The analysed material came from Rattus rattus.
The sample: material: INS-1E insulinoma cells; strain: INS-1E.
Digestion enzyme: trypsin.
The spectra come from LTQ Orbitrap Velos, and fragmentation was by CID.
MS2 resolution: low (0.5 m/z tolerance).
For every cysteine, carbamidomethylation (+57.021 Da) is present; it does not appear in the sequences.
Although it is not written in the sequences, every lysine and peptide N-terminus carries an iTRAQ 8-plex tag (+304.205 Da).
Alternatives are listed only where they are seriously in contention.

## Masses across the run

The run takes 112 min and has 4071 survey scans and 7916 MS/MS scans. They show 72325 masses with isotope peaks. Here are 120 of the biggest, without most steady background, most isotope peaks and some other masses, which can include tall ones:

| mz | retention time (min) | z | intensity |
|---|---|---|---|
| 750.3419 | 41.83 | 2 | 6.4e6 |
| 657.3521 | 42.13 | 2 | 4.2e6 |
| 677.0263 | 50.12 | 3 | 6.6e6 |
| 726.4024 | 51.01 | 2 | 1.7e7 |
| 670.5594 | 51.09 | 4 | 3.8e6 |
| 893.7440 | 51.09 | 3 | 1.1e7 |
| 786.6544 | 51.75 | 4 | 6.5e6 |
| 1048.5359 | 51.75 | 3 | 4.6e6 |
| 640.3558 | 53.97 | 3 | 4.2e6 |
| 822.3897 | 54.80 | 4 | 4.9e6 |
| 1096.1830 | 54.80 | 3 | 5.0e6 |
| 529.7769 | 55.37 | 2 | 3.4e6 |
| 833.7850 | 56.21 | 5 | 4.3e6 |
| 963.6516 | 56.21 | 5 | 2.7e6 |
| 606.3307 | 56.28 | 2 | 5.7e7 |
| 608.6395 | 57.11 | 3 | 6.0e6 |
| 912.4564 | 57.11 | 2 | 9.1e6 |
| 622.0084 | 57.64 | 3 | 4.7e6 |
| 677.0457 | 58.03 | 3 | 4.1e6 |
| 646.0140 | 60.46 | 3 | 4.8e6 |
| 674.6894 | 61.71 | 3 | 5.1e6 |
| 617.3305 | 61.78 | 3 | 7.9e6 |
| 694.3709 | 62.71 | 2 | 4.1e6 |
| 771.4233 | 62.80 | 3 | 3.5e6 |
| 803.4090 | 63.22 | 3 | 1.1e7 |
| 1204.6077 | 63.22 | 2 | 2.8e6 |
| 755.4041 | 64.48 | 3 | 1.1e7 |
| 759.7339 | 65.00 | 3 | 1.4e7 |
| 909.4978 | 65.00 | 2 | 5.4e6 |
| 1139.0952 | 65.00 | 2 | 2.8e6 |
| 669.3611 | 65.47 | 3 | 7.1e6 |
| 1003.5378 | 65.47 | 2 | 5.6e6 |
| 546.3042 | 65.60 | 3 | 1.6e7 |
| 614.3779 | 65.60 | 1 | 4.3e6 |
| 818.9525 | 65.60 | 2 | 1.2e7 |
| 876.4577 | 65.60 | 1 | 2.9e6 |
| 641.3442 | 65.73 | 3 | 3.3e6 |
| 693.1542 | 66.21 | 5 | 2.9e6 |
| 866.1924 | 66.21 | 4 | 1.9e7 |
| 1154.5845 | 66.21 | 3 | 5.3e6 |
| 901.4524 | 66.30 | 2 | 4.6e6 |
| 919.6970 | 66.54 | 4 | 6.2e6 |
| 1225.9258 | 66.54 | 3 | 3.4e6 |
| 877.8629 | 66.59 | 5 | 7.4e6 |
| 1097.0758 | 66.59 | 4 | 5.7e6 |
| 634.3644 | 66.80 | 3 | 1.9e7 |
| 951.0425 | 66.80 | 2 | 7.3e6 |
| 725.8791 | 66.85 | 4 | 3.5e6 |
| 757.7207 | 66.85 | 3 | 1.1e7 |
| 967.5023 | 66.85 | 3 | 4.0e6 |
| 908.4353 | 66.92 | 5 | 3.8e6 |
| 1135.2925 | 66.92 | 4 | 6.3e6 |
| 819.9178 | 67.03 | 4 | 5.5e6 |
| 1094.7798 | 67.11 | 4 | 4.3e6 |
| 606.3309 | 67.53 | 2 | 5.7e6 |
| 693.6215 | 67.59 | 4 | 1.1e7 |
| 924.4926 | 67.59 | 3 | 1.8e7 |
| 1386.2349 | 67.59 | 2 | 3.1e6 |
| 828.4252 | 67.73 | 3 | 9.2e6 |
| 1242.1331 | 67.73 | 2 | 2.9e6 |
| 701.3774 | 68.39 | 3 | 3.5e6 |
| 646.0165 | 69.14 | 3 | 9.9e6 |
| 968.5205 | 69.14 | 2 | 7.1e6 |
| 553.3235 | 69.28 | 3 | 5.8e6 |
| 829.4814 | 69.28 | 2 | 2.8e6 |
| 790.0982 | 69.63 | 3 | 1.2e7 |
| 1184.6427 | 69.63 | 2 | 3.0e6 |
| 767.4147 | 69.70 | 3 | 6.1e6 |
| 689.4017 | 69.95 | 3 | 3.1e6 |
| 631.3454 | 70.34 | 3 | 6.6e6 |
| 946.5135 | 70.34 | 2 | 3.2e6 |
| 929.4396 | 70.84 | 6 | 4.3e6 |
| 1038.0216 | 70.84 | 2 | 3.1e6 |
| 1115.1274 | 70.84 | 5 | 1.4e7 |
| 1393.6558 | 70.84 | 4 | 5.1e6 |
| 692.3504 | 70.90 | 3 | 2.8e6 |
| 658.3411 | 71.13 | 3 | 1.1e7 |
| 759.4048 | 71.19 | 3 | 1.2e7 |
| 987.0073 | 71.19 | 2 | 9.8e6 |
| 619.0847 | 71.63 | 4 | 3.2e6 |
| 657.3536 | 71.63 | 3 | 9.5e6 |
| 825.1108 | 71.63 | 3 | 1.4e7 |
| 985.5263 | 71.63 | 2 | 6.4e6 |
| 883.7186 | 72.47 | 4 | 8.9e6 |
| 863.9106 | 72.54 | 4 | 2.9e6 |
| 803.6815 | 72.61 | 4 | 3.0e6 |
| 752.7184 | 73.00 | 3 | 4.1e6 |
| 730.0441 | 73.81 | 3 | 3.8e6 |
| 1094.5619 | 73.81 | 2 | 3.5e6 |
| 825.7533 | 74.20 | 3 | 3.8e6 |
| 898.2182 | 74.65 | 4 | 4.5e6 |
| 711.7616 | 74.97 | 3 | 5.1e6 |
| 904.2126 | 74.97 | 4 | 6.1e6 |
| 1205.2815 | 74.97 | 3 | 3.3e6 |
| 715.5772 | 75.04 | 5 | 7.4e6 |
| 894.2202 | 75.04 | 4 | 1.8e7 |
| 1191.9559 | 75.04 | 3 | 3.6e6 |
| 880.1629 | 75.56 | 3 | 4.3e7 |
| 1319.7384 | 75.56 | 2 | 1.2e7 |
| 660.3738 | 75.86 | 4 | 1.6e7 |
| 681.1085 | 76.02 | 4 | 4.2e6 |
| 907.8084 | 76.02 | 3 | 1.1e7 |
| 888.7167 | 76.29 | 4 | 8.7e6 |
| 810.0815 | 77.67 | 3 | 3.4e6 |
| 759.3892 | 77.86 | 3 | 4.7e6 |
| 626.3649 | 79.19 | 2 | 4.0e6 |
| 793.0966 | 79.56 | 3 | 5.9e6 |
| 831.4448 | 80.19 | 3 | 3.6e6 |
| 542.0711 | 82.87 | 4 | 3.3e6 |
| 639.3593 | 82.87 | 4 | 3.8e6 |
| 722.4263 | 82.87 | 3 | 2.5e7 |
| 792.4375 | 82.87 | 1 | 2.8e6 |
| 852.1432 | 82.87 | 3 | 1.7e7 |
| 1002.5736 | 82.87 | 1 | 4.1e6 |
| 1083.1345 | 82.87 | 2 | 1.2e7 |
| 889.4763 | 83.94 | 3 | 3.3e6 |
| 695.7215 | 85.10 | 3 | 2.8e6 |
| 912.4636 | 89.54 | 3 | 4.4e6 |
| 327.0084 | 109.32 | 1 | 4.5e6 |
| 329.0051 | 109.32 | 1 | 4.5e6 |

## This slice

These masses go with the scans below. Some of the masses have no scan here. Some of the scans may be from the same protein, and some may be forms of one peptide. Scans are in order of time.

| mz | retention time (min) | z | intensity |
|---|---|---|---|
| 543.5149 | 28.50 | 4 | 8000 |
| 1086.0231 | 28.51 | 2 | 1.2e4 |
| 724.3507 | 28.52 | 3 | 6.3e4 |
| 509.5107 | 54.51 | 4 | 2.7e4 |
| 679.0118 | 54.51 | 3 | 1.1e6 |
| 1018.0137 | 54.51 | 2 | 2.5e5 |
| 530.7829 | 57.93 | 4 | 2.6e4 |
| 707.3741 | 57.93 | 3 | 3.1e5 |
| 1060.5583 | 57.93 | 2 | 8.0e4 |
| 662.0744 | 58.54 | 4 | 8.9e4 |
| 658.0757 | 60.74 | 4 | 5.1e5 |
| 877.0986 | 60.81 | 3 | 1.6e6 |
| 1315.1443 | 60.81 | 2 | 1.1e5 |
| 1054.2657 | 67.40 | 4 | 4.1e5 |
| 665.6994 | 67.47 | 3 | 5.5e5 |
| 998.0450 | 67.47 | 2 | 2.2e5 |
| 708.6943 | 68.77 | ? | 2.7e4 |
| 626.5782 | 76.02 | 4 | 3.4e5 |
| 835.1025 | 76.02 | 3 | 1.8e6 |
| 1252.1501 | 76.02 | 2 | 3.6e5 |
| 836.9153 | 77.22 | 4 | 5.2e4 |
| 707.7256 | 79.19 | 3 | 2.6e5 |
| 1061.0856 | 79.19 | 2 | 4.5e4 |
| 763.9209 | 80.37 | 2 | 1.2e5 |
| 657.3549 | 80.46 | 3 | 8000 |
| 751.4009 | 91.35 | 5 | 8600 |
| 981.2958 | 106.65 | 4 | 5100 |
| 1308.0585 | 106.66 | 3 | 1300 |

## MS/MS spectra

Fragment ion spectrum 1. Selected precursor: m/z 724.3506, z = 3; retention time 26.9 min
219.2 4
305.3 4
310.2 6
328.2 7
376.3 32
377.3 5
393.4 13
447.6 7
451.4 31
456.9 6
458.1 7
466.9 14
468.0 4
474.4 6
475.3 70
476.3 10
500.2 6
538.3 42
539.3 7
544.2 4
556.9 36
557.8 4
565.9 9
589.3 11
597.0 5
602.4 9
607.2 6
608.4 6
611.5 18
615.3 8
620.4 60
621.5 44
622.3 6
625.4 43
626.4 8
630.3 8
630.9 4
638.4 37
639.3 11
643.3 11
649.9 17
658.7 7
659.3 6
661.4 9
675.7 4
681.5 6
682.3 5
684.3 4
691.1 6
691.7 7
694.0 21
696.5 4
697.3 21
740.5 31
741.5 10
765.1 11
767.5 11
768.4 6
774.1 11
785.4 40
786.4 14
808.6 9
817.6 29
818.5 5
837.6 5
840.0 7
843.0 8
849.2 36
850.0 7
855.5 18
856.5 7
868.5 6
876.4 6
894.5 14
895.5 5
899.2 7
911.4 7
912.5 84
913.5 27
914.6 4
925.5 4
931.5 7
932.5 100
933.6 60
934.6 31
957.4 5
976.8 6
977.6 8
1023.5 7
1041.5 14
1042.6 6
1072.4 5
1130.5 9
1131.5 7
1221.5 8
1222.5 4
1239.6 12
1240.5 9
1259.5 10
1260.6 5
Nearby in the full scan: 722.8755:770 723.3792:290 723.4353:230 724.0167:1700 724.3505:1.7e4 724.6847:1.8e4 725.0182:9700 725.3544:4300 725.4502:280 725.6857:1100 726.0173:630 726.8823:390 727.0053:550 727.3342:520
Potential peptides:
1. AVYM(ox)M(ox)PTEGDDSSK (99%)
Fragment ions: 451.4 y1; 538.3 y2; 625.4 y3; 740.5 y4; 855.5 y5; 912.5 y6; 1041.5 y7; 1239.6 y9; 694.0 y10++; 849.2 y12++; 376.3 b1; 475.3 b2; 638.4 b3; 785.4 b4; 393.4 b4++; 932.5 b5; 466.9 b5++; 1130.5 b7; 565.9 b7++; 1259.5 b8; 630.3 b8++; 774.1 b11++; 817.6 b12++; 894.5 y6-H2O; 611.5 y9-H2O++; 556.9 b7-H2O++; 649.9 b9-H2O++; 765.1 b11-H2O++; 808.6 b12-H2O++; 620.4 y9++ or b3-H2O; 767.5 y11++ or b4-H2O; 377.3 b1 isotope; 476.3 b2 isotope; 539.3 y2 isotope; 626.4 y3 isotope; 639.3 b3 isotope; 741.5 y4 isotope; 786.4 b4 isotope; 856.5 y5 isotope; 913.5 y6 isotope; 933.6 b5 isotope; 1042.6 y7 isotope; 1131.5 b7 isotope; 1240.5 y9 isotope; 1260.6 b8 isotope

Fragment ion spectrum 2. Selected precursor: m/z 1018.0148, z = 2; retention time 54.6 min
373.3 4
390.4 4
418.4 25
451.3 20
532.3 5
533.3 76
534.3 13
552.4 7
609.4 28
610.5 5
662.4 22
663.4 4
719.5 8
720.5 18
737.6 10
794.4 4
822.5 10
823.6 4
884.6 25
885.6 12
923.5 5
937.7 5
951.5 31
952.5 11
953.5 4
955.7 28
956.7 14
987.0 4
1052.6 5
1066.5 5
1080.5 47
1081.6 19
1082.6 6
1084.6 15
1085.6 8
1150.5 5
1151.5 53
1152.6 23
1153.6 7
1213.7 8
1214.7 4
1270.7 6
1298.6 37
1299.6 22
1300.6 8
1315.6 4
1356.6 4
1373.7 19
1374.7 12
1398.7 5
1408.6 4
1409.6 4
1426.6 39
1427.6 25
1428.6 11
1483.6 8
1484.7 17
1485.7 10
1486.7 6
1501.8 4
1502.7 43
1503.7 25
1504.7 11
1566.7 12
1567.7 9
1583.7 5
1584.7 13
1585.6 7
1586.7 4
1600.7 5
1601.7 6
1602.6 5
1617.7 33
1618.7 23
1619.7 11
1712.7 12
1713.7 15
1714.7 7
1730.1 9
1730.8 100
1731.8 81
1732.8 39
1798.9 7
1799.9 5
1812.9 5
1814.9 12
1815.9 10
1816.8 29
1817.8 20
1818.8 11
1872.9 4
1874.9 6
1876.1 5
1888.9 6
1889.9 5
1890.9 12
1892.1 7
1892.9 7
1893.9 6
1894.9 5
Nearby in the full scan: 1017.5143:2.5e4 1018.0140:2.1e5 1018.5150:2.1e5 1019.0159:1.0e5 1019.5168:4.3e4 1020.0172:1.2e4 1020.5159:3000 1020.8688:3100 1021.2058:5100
Potential peptides:
1. LDECEEAFQGTK (99%)
Fragment ions: 451.3 y1; 552.4 y2; 609.4 y3; 737.6 y4; 884.6 y5; 955.7 y6; 1084.6 y7; 1213.7 y8; 1373.7 y9; 1502.7 y10; 1617.7 y11; 418.4 b1; 533.3 b2; 662.4 b3; 822.5 b4; 951.5 b5; 1080.5 b6; 1151.5 b7; 1298.6 b8; 1426.6 b9; 1483.6 b10; 1584.7 b11; 719.5 y4-H2O; 720.5 y4-NH3; 1356.6 y9-NH3; 1484.7 y10-H2O; 1600.7 y11-NH3; 1408.6 b9-H2O; 1409.6 b9-NH3; 1566.7 b11-H2O; 390.4 a1; 794.4 a4; 923.5 a5; 1052.6 a6; 1270.7 a8; 1398.7 a9; 534.3 b2 isotope; 610.5 y3 isotope; 663.4 b3 isotope; 823.6 b4 isotope; 885.6 y5 isotope; 952.5 b5 isotope; 956.7 y6 isotope; 1081.6 b6 isotope; 1085.6 y7 isotope; 1152.6 b7 isotope; 1214.7 y8 isotope; 1299.6 b8 isotope; 1374.7 y9 isotope; 1427.6 b9 isotope; 1503.7 y10 isotope; 1585.6 b11 isotope; 1601.7 y11-NH3 isotope; 1618.7 y11 isotope

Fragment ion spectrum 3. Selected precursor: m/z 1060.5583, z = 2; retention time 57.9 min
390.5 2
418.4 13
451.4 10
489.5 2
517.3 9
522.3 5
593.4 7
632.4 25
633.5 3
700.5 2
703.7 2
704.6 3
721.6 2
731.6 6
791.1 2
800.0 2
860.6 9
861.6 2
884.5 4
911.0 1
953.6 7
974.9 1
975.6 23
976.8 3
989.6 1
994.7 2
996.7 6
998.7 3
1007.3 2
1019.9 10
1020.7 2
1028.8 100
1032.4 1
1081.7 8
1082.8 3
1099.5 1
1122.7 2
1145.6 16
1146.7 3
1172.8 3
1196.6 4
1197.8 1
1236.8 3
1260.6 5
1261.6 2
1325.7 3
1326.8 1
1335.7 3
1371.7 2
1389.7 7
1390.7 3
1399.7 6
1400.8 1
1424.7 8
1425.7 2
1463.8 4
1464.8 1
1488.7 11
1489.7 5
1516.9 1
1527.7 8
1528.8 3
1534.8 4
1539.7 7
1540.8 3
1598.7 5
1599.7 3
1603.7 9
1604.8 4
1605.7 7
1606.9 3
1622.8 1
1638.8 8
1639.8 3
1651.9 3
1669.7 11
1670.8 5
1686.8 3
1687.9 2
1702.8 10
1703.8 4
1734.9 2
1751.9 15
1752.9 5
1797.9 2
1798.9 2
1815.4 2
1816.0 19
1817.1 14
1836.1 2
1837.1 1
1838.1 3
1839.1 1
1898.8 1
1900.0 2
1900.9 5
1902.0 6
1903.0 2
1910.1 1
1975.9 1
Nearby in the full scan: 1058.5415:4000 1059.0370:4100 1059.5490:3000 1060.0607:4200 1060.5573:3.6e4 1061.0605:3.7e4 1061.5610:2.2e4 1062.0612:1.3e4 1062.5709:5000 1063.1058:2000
Potential peptides:
1. LVDVEDM(ox)NYQAAK (99%)
Fragment ions: 451.4 y1; 522.3 y2; 593.4 y3; 884.5 y5; 1145.6 y7; 1260.6 y8; 1389.7 y9; 1488.7 y10; 1603.7 y11; 1702.8 y12; 418.4 b1; 517.3 b2; 632.4 b3; 731.6 b4; 860.6 b5; 975.6 b6; 1122.7 b7; 1236.8 b8; 1399.7 b9; 1527.7 b10; 1598.7 b11; 1669.7 b12; 1651.9 b12-H2O; 633.5 b3 isotope; 861.6 b5 isotope; 976.8 b6 isotope; 1146.7 y7 isotope; 1261.6 y8 isotope; 1390.7 y9 isotope; 1400.8 b9 isotope; 1489.7 y10 isotope; 1528.8 b10 isotope; 1599.7 b11 isotope; 1604.8 y11 isotope; 1670.8 b12 isotope; 1703.8 y12 isotope

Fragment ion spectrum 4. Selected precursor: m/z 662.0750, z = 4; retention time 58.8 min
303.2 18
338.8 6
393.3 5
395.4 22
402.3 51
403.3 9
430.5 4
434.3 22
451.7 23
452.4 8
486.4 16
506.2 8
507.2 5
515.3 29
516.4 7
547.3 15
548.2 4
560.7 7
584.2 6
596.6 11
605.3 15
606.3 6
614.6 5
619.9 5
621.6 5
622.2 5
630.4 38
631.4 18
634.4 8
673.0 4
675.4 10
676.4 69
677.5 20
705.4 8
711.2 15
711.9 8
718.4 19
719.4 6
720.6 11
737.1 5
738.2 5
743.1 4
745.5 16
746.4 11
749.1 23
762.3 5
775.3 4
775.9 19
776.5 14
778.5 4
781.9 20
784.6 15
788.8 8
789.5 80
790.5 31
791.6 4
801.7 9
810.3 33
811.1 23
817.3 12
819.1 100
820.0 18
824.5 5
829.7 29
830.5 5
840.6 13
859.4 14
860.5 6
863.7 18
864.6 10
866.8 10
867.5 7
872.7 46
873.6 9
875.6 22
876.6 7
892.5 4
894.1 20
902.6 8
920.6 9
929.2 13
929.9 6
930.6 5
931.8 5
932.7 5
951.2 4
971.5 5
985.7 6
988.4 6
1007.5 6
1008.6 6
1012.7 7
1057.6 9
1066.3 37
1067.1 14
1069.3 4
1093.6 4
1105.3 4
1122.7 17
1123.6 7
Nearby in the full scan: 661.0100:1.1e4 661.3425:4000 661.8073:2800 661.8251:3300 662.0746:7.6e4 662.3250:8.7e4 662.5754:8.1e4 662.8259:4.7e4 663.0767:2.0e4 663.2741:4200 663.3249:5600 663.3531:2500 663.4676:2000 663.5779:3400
Potential peptides:
1. EIELLCQEH(ox)GQENDDLVQR (70%)
Fragment ions: 303.2 y2; 402.3 y3; 515.3 y4; 630.4 y5; 745.5 y6; 859.4 y7; 872.7 y14++; 929.2 y15++; 985.7 y16++; 434.3 b1; 547.3 b2; 676.4 b3; 789.5 b4; 902.6 b5; 737.1 b9++; 829.7 b11++; 894.1 b12++; 951.2 b13++; 1008.6 b14++; 1066.3 b15++; 1122.7 b16++; 403.3 y3 isotope; 516.4 y4 isotope; 548.2 b2 isotope; 631.4 y5 isotope; 677.5 b3 isotope; 790.5 b4 isotope; 860.5 y7 isotope

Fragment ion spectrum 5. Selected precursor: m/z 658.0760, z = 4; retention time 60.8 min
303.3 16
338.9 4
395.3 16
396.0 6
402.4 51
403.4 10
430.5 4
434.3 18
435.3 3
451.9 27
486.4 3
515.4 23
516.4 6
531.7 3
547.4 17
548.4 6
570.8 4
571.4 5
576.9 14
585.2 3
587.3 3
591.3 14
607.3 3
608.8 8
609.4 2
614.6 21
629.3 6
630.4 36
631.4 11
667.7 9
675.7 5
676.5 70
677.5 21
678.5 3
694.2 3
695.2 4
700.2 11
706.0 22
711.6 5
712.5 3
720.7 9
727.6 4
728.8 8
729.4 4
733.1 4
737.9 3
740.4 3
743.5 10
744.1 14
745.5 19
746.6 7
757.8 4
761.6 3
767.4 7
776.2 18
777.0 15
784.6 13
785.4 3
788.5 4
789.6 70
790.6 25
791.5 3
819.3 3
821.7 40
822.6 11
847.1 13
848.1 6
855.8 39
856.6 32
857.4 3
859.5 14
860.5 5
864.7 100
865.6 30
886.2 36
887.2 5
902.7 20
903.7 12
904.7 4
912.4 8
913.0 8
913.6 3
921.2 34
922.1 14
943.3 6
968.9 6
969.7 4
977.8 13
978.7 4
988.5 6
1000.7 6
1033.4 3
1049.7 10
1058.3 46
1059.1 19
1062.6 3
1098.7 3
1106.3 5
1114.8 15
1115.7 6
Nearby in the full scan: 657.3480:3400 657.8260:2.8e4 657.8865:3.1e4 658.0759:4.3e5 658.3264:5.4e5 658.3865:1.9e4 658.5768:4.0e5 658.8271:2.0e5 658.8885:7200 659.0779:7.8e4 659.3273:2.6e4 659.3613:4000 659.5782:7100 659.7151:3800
Potential peptides:
1. EIELLCQEHGQENDDLVQR (99%)
Fragment ions: 303.3 y2; 402.4 y3; 515.4 y4; 630.4 y5; 745.5 y6; 859.5 y7; 988.5 y8; 587.3 y10++; 784.6 y13++; 864.7 y14++; 576.9 y14+++; 921.2 y15++; 614.6 y15+++; 977.8 y16++; 434.3 b1; 547.4 b2; 676.5 b3; 789.6 b4; 902.7 b5; 1062.6 b6; 728.8 b9++; 821.7 b11++; 886.2 b12++; 1000.7 b14++; 1058.3 b15++; 1114.8 b16++; 403.4 y3 isotope; 435.3 b1 isotope; 516.4 y4 isotope; 548.4 b2 isotope; 631.4 y5 isotope; 677.5 b3 isotope; 746.6 y6 isotope; 790.6 b4 isotope; 860.5 y7 isotope; 903.7 b5 isotope

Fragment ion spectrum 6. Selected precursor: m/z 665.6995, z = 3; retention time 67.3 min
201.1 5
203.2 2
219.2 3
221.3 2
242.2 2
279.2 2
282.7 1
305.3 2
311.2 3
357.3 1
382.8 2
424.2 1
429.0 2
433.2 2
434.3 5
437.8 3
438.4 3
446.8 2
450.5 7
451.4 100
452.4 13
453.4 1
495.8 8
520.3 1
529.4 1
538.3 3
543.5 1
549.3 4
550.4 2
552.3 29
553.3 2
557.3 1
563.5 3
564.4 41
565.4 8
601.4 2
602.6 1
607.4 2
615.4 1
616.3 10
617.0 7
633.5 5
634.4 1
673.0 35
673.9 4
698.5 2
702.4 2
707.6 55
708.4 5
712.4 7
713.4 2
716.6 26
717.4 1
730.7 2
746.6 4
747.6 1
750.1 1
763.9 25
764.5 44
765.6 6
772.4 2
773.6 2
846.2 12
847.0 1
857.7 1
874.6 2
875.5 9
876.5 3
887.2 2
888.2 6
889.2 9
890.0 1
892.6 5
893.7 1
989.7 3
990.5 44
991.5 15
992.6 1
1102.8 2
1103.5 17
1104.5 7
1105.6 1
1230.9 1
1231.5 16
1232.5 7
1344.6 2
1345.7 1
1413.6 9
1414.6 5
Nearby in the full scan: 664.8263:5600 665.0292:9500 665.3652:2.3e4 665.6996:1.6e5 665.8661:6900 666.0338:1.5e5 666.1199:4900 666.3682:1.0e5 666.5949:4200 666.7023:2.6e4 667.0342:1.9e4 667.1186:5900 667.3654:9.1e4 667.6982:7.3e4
Potential peptides:
1. EDYYDIQLSIK (99%)
Fragment ions: 451.4 y1; 564.4 y2; 764.5 y4; 382.8 y4++; 892.6 y5; 549.3 b2; 712.4 b3; 875.5 b4; 990.5 b5; 495.8 b5++; 1103.5 b6; 1231.5 b7; 616.3 b7++; 1344.6 b8; 673.0 b8++; 716.6 b9++; 746.6 y4-H2O; 437.8 y5-H2O++; 1102.8 y7-H2O; 607.4 b7-H2O++; 1413.6 b9-H2O; 707.6 b9-H2O++; 763.9 b10-H2O++; 452.4 y1 isotope; 565.4 y2 isotope; 713.4 b3 isotope; 747.6 y4-H2O isotope; 765.6 y4 isotope; 876.5 b4 isotope; 893.7 y5 isotope; 991.5 b5 isotope; 1104.5 b6 isotope; 1232.5 b7 isotope; 1345.7 b8 isotope; 1414.6 b9-H2O isotope

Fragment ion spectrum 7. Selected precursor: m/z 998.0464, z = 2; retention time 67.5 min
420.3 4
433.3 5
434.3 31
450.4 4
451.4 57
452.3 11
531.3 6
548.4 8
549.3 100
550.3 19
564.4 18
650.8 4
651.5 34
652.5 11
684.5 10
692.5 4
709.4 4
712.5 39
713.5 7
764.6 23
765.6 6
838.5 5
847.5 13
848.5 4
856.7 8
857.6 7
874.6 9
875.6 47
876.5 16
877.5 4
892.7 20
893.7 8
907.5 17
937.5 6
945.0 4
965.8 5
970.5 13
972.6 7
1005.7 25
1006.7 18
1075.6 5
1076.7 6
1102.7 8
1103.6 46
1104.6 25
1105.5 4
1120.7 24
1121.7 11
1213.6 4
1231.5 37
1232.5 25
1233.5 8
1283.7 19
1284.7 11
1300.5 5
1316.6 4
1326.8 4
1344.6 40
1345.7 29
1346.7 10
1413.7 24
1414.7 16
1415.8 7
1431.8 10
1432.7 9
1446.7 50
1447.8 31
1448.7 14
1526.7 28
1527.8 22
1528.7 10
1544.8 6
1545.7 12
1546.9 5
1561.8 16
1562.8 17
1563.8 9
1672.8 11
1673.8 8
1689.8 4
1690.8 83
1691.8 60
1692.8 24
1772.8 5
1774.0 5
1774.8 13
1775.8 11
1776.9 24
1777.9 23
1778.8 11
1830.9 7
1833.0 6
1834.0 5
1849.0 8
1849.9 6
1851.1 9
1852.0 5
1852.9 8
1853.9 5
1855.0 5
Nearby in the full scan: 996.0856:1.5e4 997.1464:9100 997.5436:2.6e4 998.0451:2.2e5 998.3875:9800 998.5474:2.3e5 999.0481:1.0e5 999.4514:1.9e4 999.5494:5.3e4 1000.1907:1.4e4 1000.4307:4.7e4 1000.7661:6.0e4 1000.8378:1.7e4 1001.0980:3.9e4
Same neutral mass as scan 6, in a different charge state and at about the same time. Shared peaks include scan 6's b4, b6, b7, b8, y1, y2, y4 and y5.
Potential peptides:
1. EDYYDIQLSIK (99%)
Fragment ions: 451.4 y1; 564.4 y2; 651.5 y3; 764.6 y4; 892.7 y5; 1005.7 y6; 1120.7 y7; 1283.7 y8; 1446.7 y9; 1561.8 y10; 434.3 b1; 549.3 b2; 712.5 b3; 875.6 b4; 1103.6 b6; 1231.5 b7; 1344.6 b8; 1431.8 b9; 433.3 y1-H2O; 874.6 y5-H2O; 1102.7 y7-H2O; 531.3 b2-H2O; 972.6 b5-H2O; 1213.6 b7-H2O; 1326.8 b8-H2O; 1413.7 b9-H2O; 1526.7 b10-H2O; 684.5 a3; 847.5 a4; 1075.6 a6; 1316.6 a8; 452.3 y1 isotope; 550.3 b2 isotope; 652.5 y3 isotope; 713.5 b3 isotope; 765.6 y4 isotope; 876.5 b4 isotope; 893.7 y5 isotope; 1006.7 y6 isotope; 1104.6 b6 isotope; 1121.7 y7 isotope; 1232.5 b7 isotope; 1284.7 y8 isotope; 1345.7 b8 isotope; 1432.7 b9 isotope; 1447.8 y9 isotope; 1562.8 y10 isotope

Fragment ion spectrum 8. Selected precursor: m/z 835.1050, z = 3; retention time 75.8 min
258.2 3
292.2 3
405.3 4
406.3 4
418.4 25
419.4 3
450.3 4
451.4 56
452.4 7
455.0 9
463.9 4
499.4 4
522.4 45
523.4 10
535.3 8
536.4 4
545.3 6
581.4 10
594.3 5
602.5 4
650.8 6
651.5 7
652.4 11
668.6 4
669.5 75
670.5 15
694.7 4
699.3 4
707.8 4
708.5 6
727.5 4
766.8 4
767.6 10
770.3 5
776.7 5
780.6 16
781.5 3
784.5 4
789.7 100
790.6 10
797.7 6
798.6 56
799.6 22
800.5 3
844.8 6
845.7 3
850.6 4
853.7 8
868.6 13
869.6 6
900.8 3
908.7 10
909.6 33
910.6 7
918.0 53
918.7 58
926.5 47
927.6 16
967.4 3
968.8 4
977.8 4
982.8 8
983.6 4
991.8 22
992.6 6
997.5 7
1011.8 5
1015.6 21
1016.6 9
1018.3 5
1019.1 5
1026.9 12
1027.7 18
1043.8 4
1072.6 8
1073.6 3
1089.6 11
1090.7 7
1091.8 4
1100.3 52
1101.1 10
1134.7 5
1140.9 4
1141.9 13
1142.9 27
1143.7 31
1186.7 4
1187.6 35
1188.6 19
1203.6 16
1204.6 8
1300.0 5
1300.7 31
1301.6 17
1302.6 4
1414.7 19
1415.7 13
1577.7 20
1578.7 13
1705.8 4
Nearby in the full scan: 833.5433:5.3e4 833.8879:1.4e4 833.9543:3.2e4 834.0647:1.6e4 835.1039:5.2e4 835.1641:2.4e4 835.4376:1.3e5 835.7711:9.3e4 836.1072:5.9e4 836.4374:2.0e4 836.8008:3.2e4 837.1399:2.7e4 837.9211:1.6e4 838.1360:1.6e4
Potential peptides:
1. IYADTFGDINYQEFAK (99%)
Fragment ions: 451.4 y1; 522.4 y2; 669.5 y3; 798.6 y4; 926.5 y5; 463.9 y5++; 1089.6 y6; 545.3 y6++; 1203.6 y7; 602.5 y7++; 418.4 b1; 581.4 b2; 652.4 b3; 767.6 b4; 868.6 b5; 1015.6 b6; 1187.6 b8; 594.3 b8++; 1300.7 b9; 1414.7 b10; 1577.7 b11; 789.7 b11++; 1705.8 b12; 853.7 b12++; 918.0 b13++; 991.8 b14++; 1026.9 b15++; 1186.7 y7-NH3; 997.5 b6-H2O; 780.6 b11-H2O++; 419.4 b1 isotope; 452.4 y1 isotope; 523.4 y2 isotope; 670.5 y3 isotope; 799.6 y4 isotope; 869.6 b5 isotope; 927.6 y5 isotope; 1016.6 b6 isotope; 1090.7 y6 isotope; 1188.6 b8 isotope; 1204.6 y7 isotope; 1301.6 b9 isotope; 1415.7 b10 isotope; 1578.7 b11 isotope

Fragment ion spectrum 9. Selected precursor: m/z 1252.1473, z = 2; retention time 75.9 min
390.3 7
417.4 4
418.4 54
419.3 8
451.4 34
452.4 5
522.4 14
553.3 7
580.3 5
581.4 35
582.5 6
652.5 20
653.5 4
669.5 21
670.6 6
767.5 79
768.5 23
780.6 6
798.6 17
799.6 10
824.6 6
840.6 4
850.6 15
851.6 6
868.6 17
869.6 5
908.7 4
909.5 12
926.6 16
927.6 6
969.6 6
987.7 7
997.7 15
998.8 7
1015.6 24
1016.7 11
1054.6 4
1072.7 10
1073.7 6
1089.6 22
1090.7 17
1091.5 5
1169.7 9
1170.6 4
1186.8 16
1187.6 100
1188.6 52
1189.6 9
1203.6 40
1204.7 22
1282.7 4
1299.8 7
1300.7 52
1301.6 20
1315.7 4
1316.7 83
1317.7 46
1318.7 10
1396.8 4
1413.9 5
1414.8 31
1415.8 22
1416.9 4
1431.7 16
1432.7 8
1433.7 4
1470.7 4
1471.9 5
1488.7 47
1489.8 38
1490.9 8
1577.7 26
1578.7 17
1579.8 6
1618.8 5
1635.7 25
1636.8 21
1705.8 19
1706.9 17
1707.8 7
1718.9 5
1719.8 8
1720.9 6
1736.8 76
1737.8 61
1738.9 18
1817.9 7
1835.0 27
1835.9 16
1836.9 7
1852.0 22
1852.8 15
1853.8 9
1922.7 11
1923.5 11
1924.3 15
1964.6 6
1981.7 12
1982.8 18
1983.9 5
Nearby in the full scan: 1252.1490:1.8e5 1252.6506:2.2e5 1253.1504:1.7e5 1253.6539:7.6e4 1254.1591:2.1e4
The same neutral mass as scan 8, at another charge and at about the same time. Recurring here: that scan's b11, b12, y1, y2, y3, y4, y6 and y7.
Potential peptides:
1. IYADTFGDINYQEFAK (99%)
Fragment ions: 451.4 y1; 522.4 y2; 669.5 y3; 798.6 y4; 1089.6 y6; 1203.6 y7; 1316.7 y8; 1431.7 y9; 1488.7 y10; 1635.7 y11; 1736.8 y12; 1852.0 y13; 418.4 b1; 581.4 b2; 652.5 b3; 767.5 b4; 868.6 b5; 1015.6 b6; 1072.7 b7; 1187.6 b8; 1300.7 b9; 1414.8 b10; 1577.7 b11; 1705.8 b12; 1835.0 b13; 909.5 y5-NH3; 1299.8 y8-NH3; 1470.7 y10-H2O; 1471.9 y10-NH3; 1618.8 y11-NH3; 1718.9 y12-H2O; 1719.8 y12-NH3; 850.6 b5-H2O; 997.7 b6-H2O; 1054.6 b7-H2O; 1169.7 b8-H2O; 1282.7 b9-H2O; 1396.8 b10-H2O; 1817.9 b13-NH3; 390.3 a1; 553.3 a2; 840.6 a5; 987.7 a6; 926.6 y5 or y13++; 419.3 b1 isotope; 452.4 y1 isotope; 582.5 b2 isotope; 653.5 b3 isotope; 670.6 y3 isotope; 768.5 b4 isotope; 799.6 y4 isotope; 851.6 b5-H2O isotope; 869.6 b5 isotope; 998.8 b6-H2O isotope; 1016.7 b6 isotope; 1073.7 b7 isotope; 1090.7 y6 isotope; 1188.6 b8 isotope; 1204.7 y7 isotope; 1301.6 b9 isotope; 1317.7 y8 isotope; 1415.8 b10 isotope; 1432.7 y9 isotope; 1489.8 y10 isotope; 1578.7 b11 isotope; 1636.8 y11 isotope; 1706.9 b12 isotope; 1720.9 y12-NH3 isotope; 1737.8 y12 isotope; 1835.9 b13 isotope; 1852.8 y13 isotope

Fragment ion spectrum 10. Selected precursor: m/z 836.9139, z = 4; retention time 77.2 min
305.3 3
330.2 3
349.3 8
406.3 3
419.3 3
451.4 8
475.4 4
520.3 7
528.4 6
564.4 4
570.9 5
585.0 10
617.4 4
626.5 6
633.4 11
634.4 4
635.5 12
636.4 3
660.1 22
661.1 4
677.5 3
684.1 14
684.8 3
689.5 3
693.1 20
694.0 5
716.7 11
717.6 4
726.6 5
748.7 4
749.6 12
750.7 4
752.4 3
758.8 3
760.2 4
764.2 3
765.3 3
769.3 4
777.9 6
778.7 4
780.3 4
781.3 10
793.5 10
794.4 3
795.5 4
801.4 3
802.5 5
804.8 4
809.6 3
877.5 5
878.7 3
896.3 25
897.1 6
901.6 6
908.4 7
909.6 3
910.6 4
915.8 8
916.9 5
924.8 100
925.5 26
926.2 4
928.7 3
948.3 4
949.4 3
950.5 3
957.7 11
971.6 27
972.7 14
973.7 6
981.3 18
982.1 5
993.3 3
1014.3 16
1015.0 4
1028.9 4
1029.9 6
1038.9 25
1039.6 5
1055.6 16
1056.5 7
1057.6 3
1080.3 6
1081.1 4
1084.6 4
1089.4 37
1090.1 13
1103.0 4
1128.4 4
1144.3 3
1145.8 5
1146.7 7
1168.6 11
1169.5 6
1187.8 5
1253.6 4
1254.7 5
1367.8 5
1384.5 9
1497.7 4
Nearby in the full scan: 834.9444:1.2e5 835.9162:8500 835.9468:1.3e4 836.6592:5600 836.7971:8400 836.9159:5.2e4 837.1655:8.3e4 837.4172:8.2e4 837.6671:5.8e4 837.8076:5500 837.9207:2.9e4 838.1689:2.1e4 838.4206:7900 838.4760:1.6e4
Potential peptides:
1. TNLCDM(ox)ITDLGDDELPHIPSGIINQSR (99%)
Fragment ions: 617.4 y5; 971.6 y9; 660.1 y12++; 716.7 y13++; 781.3 y14++; 896.3 y16++; 924.8 y17++; 981.3 y18++; 1038.9 y19++; 1089.4 y20++; 1145.8 y21++; 406.3 b1; 520.3 b2; 633.4 b3; 793.5 b4; 908.4 b5; 1055.6 b6; 1168.6 b7; 585.0 b7++; 635.5 b8++; 1497.7 b10; 749.6 b10++; 957.7 b14++; 1014.3 b15++; 693.1 y19+++ or b9++; 634.4 b3 isotope; 794.4 b4 isotope; 909.6 b5 isotope; 972.7 y9 isotope; 1056.5 b6 isotope; 1169.5 b7 isotope

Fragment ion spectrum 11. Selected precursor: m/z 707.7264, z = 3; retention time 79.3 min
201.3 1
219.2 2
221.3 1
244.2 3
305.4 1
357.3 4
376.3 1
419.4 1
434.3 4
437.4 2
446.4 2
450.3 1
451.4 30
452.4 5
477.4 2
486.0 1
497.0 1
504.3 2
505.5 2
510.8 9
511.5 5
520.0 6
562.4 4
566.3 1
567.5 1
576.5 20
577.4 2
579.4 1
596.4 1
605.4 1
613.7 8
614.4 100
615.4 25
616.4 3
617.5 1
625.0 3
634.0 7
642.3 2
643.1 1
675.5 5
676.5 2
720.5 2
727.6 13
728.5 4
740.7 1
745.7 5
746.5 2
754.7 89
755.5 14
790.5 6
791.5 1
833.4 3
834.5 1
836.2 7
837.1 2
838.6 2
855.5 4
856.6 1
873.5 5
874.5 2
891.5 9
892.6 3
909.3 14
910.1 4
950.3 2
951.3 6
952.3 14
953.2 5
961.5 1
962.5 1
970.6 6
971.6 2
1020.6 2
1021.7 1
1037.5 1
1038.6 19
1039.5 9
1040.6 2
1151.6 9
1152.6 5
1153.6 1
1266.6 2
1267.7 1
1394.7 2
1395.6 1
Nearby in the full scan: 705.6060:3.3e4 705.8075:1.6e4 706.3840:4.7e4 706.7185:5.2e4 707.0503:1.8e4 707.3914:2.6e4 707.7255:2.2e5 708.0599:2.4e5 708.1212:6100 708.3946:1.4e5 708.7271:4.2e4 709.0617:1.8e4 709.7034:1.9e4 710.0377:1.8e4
Potential peptides:
1. EQLDTFIDQLYK (99%)
Fragment ions: 451.4 y1; 614.4 y2; 727.6 y3; 855.5 y4; 970.6 y5; 562.4 b2; 675.5 b3; 790.5 b4; 891.5 b5; 1038.6 b6; 520.0 b6++; 1151.6 b7; 576.5 b7++; 1266.6 b8; 634.0 b8++; 1394.7 b9; 754.7 b10++; 873.5 b5-H2O; 510.8 b6-H2O++; 625.0 b8-H2O++; 452.4 y1 isotope; 615.4 y2 isotope; 676.5 b3 isotope; 728.5 y3 isotope; 791.5 b4 isotope; 856.6 y4 isotope; 892.6 b5 isotope; 971.6 y5 isotope; 1039.5 b6 isotope; 1152.6 b7 isotope; 1267.7 b8 isotope; 1395.6 b9 isotope

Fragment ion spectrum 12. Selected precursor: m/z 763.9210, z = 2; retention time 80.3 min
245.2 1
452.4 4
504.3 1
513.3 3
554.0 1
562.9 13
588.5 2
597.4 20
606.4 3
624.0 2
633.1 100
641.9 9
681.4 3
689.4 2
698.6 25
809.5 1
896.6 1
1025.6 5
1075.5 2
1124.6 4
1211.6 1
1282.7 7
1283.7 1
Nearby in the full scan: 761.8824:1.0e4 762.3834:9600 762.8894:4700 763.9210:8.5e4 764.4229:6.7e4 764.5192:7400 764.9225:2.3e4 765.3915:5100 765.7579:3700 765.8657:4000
Potential peptides:
1. FTQAGSEVSALL (90%)
Fragment ions: 245.2 y2; 452.4 b1; 681.4 b3; 809.5 b5; 896.6 b6; 1025.6 b7; 1124.6 b8; 1211.6 b9; 1282.7 b10; 1283.7 b10 isotope

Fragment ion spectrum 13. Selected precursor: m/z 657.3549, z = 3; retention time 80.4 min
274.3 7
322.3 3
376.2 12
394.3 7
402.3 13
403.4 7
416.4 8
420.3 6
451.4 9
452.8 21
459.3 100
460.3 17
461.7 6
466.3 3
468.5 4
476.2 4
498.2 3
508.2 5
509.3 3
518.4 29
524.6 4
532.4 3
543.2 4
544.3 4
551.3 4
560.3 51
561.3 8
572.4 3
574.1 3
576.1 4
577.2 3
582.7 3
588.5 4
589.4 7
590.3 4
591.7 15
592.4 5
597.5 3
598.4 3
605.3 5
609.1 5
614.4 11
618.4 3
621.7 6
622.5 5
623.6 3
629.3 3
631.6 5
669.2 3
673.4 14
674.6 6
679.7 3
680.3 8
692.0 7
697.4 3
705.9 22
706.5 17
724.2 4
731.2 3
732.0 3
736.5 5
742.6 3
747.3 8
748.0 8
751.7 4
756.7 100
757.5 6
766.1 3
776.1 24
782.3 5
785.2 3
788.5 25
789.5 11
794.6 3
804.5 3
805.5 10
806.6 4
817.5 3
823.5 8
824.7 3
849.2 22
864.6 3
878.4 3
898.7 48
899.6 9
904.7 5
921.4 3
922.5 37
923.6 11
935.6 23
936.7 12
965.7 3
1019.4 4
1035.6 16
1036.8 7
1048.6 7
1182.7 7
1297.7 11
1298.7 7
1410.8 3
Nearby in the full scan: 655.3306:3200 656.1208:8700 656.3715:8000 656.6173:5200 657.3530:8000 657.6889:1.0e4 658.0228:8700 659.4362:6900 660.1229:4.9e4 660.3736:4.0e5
Potential peptides:
1. DTQSSVLFDITGQVR (99%)
Fragment ions: 274.3 y2; 402.3 y3; 459.3 y4; 560.3 y5; 673.4 y6; 788.5 y7; 935.6 y8; 1048.6 y9; 420.3 b1; 736.5 b4; 823.5 b5; 922.5 b6; 1035.6 b7; 518.4 b7++; 1182.7 b8; 591.7 b8++; 1297.7 b9; 1410.8 b10; 705.9 b10++; 756.7 b11++; 849.2 b13++; 898.7 b14++; 805.5 b5-H2O; 776.1 y14++ or b12-H2O++; 460.3 y4 isotope; 561.3 y5 isotope; 674.6 y6 isotope; 789.5 y7 isotope; 806.6 b5-H2O isotope; 923.6 b6 isotope; 936.7 y8 isotope; 1036.8 b7 isotope; 1298.7 b9 isotope

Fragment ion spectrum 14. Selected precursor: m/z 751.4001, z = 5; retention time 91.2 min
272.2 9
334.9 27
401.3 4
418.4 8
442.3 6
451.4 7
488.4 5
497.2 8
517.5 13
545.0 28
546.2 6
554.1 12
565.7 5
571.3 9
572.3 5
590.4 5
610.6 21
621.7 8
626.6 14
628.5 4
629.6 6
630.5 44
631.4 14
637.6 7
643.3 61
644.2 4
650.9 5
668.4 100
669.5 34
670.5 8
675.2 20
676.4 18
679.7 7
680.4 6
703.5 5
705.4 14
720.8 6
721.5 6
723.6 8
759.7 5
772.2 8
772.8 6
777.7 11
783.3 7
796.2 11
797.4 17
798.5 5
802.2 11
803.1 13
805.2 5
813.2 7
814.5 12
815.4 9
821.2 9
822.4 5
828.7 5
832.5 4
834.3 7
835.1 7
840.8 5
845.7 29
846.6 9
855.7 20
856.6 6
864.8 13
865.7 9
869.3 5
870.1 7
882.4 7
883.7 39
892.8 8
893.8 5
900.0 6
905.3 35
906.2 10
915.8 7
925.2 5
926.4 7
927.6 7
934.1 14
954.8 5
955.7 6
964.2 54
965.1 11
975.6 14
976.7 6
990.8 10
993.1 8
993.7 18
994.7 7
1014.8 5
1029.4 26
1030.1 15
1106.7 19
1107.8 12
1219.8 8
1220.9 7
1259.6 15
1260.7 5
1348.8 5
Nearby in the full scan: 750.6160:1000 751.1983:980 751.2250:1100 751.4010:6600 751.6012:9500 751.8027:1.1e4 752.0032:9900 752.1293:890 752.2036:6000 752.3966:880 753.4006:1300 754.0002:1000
Potential peptides:
1. IVLFDTLLEEYSVPNKDNQEEPGLEPR (99%)
Fragment ions: 272.2 y2; 401.3 y3; 571.3 y5; 668.4 y6; 334.9 y6++; 797.4 y7; 964.2 y14++; 643.3 y14+++; 705.4 y16+++; 845.7 y19+++; 993.1 y23+++; 418.4 b1; 517.5 b2; 630.5 b3; 777.7 b4; 993.7 b6; 1106.7 b7; 1219.8 b8; 1348.8 b9; 975.6 b6-H2O; 905.3 b13-H2O++; 497.2 y4-NH3 or b6++; 610.6 b8++ or y13+++; 631.4 b3 isotope; 669.5 y6 isotope; 798.5 y7 isotope; 976.7 b6-H2O isotope; 994.7 b6 isotope; 1107.8 b7 isotope; 1220.9 b8 isotope

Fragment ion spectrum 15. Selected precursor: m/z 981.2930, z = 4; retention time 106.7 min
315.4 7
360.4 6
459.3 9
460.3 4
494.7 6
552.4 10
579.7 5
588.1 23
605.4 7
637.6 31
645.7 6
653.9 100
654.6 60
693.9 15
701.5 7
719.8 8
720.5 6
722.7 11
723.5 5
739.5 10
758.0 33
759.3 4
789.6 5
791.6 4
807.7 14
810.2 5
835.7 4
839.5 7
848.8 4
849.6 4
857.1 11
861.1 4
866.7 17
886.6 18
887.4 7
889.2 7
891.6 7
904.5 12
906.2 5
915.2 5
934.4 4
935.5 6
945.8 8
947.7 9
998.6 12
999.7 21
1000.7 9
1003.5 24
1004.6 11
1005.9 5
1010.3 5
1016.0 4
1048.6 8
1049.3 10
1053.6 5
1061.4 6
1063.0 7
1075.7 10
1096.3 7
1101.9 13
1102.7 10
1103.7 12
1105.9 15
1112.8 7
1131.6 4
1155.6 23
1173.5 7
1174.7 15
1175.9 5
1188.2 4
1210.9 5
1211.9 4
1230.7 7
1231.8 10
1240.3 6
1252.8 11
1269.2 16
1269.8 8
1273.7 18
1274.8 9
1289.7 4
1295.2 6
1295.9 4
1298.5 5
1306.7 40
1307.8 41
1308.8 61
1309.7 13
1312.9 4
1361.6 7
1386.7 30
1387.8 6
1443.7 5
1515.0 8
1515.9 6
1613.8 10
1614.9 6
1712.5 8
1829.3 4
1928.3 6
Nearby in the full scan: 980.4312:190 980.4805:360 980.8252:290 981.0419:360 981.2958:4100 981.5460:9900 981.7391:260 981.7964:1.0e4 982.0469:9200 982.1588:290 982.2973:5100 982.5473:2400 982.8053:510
Potential peptides:
1. AGTATGQIVAVIGAVVDVQFDEGLPPILNALEVQGR (99%)
Fragment ions: 360.4 y3; 459.3 y4; 701.5 y6; 886.6 y8; 999.7 y9; 1112.8 y10; 1306.7 y12; 653.9 y12++; 861.1 y16++; 998.6 y18++; 1105.9 y20++; 1240.3 y23++; 1269.2 y24++; 605.4 b4; 891.6 b7; 1103.7 b9; 552.4 b9++; 1174.7 b10; 1273.7 b11; 637.6 b11++; 1386.7 b12; 1443.7 b13; 722.7 b13++; 1515.0 b14; 758.0 b14++; 1613.8 b15; 807.7 b15++; 857.1 b16++; 1101.9 b20++; 1308.8 b24++; 1289.7 y12-NH3; 1075.7 a9; 588.1 b10++ or y5; 460.3 y4 isotope; 887.4 y8 isotope; 1000.7 y9 isotope; 1274.8 b11 isotope; 1307.8 y12 isotope; 1387.8 b12 isotope; 1515.9 b14 isotope; 1614.9 b15 isotope

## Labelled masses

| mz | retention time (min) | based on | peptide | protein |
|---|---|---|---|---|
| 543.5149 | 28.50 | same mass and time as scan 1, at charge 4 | AVYM(ox)M(ox)PTEGDDSSK | Usp7 |
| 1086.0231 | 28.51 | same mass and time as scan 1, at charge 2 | AVYM(ox)M(ox)PTEGDDSSK | Usp7 |
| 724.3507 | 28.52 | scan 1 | AVYM(ox)M(ox)PTEGDDSSK | Usp7 |
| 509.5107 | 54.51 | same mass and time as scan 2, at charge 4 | LDECEEAFQGTK | Psme3 |
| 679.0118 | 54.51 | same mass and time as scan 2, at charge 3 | LDECEEAFQGTK | Psme3 |
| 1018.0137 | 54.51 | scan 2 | LDECEEAFQGTK | Psme3 |
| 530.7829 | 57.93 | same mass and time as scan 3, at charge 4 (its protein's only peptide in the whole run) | LVDVEDM(ox)NYQAAK | Acsl1 (rests on one peptide) |
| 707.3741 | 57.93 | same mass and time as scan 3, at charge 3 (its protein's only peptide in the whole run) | LVDVEDM(ox)NYQAAK | Acsl1 (rests on one peptide) |
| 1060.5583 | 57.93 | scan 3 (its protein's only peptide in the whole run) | LVDVEDM(ox)NYQAAK | Acsl1 (rests on one peptide) |
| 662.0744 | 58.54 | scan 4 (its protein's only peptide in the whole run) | EIELLCQEH(ox)GQENDDLVQR (uncertain) | Mapre2, if the peptide is right (rests on one peptide) |
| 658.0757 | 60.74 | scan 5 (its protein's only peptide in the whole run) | EIELLCQEHGQENDDLVQR | Mapre2 (rests on one peptide) |
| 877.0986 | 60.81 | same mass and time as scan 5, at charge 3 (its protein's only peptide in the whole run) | EIELLCQEHGQENDDLVQR | Mapre2 (rests on one peptide) |
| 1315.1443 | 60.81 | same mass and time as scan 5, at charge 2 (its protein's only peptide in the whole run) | EIELLCQEHGQENDDLVQR | Mapre2 (rests on one peptide) |
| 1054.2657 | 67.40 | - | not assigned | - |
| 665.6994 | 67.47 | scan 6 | EDYYDIQLSIK | Usp7 |
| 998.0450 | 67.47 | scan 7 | EDYYDIQLSIK | Usp7 |
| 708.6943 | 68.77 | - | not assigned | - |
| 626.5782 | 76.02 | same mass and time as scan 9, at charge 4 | IYADTFGDINYQEFAK | Eftud2 |
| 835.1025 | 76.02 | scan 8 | IYADTFGDINYQEFAK | Eftud2 |
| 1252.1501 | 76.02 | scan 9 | IYADTFGDINYQEFAK | Eftud2 |
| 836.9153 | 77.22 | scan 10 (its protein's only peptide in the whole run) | TNLCDM(ox)ITDLGDDELPHIPSGIINQSR | Strn3 (rests on one peptide) |
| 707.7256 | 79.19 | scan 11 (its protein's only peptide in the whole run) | EQLDTFIDQLYK | Smyd5 (rests on one peptide) |
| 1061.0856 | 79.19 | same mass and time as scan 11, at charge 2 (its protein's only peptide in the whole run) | EQLDTFIDQLYK | Smyd5 (rests on one peptide) |
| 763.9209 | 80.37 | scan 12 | FTQAGSEVSALL | Atp5f1b |
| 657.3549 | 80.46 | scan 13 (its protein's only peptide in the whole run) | DTQSSVLFDITGQVR | Mvp (rests on one peptide) |
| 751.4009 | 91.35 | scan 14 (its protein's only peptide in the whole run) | IVLFDTLLEEYSVPNKDNQEEPGLEPR | Zmpste24 (rests on one peptide) |
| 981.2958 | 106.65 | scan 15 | AGTATGQIVAVIGAVVDVQFDEGLPPILNALEVQGR | Atp5f1b |
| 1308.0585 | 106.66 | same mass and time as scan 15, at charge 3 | AGTATGQIVAVIGAVVDVQFDEGLPPILNALEVQGR | Atp5f1b |

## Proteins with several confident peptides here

- Scans 1, 6 and 7: 2 peptides of Ubiquitin carboxyl-terminal hydrolase 7 (Usp7, Q4VSI4, Rattus norvegicus). These scans cover residues 242-255 and 346-356 of its 1103 residues.
- Scans 12 and 15: 2 peptides of ATP synthase F(1) complex catalytic subunit beta, mitochondrial (Atp5f1b, P10719, Rattus norvegicus). These scans cover residues 56-91 and 311-322 of its 529 residues.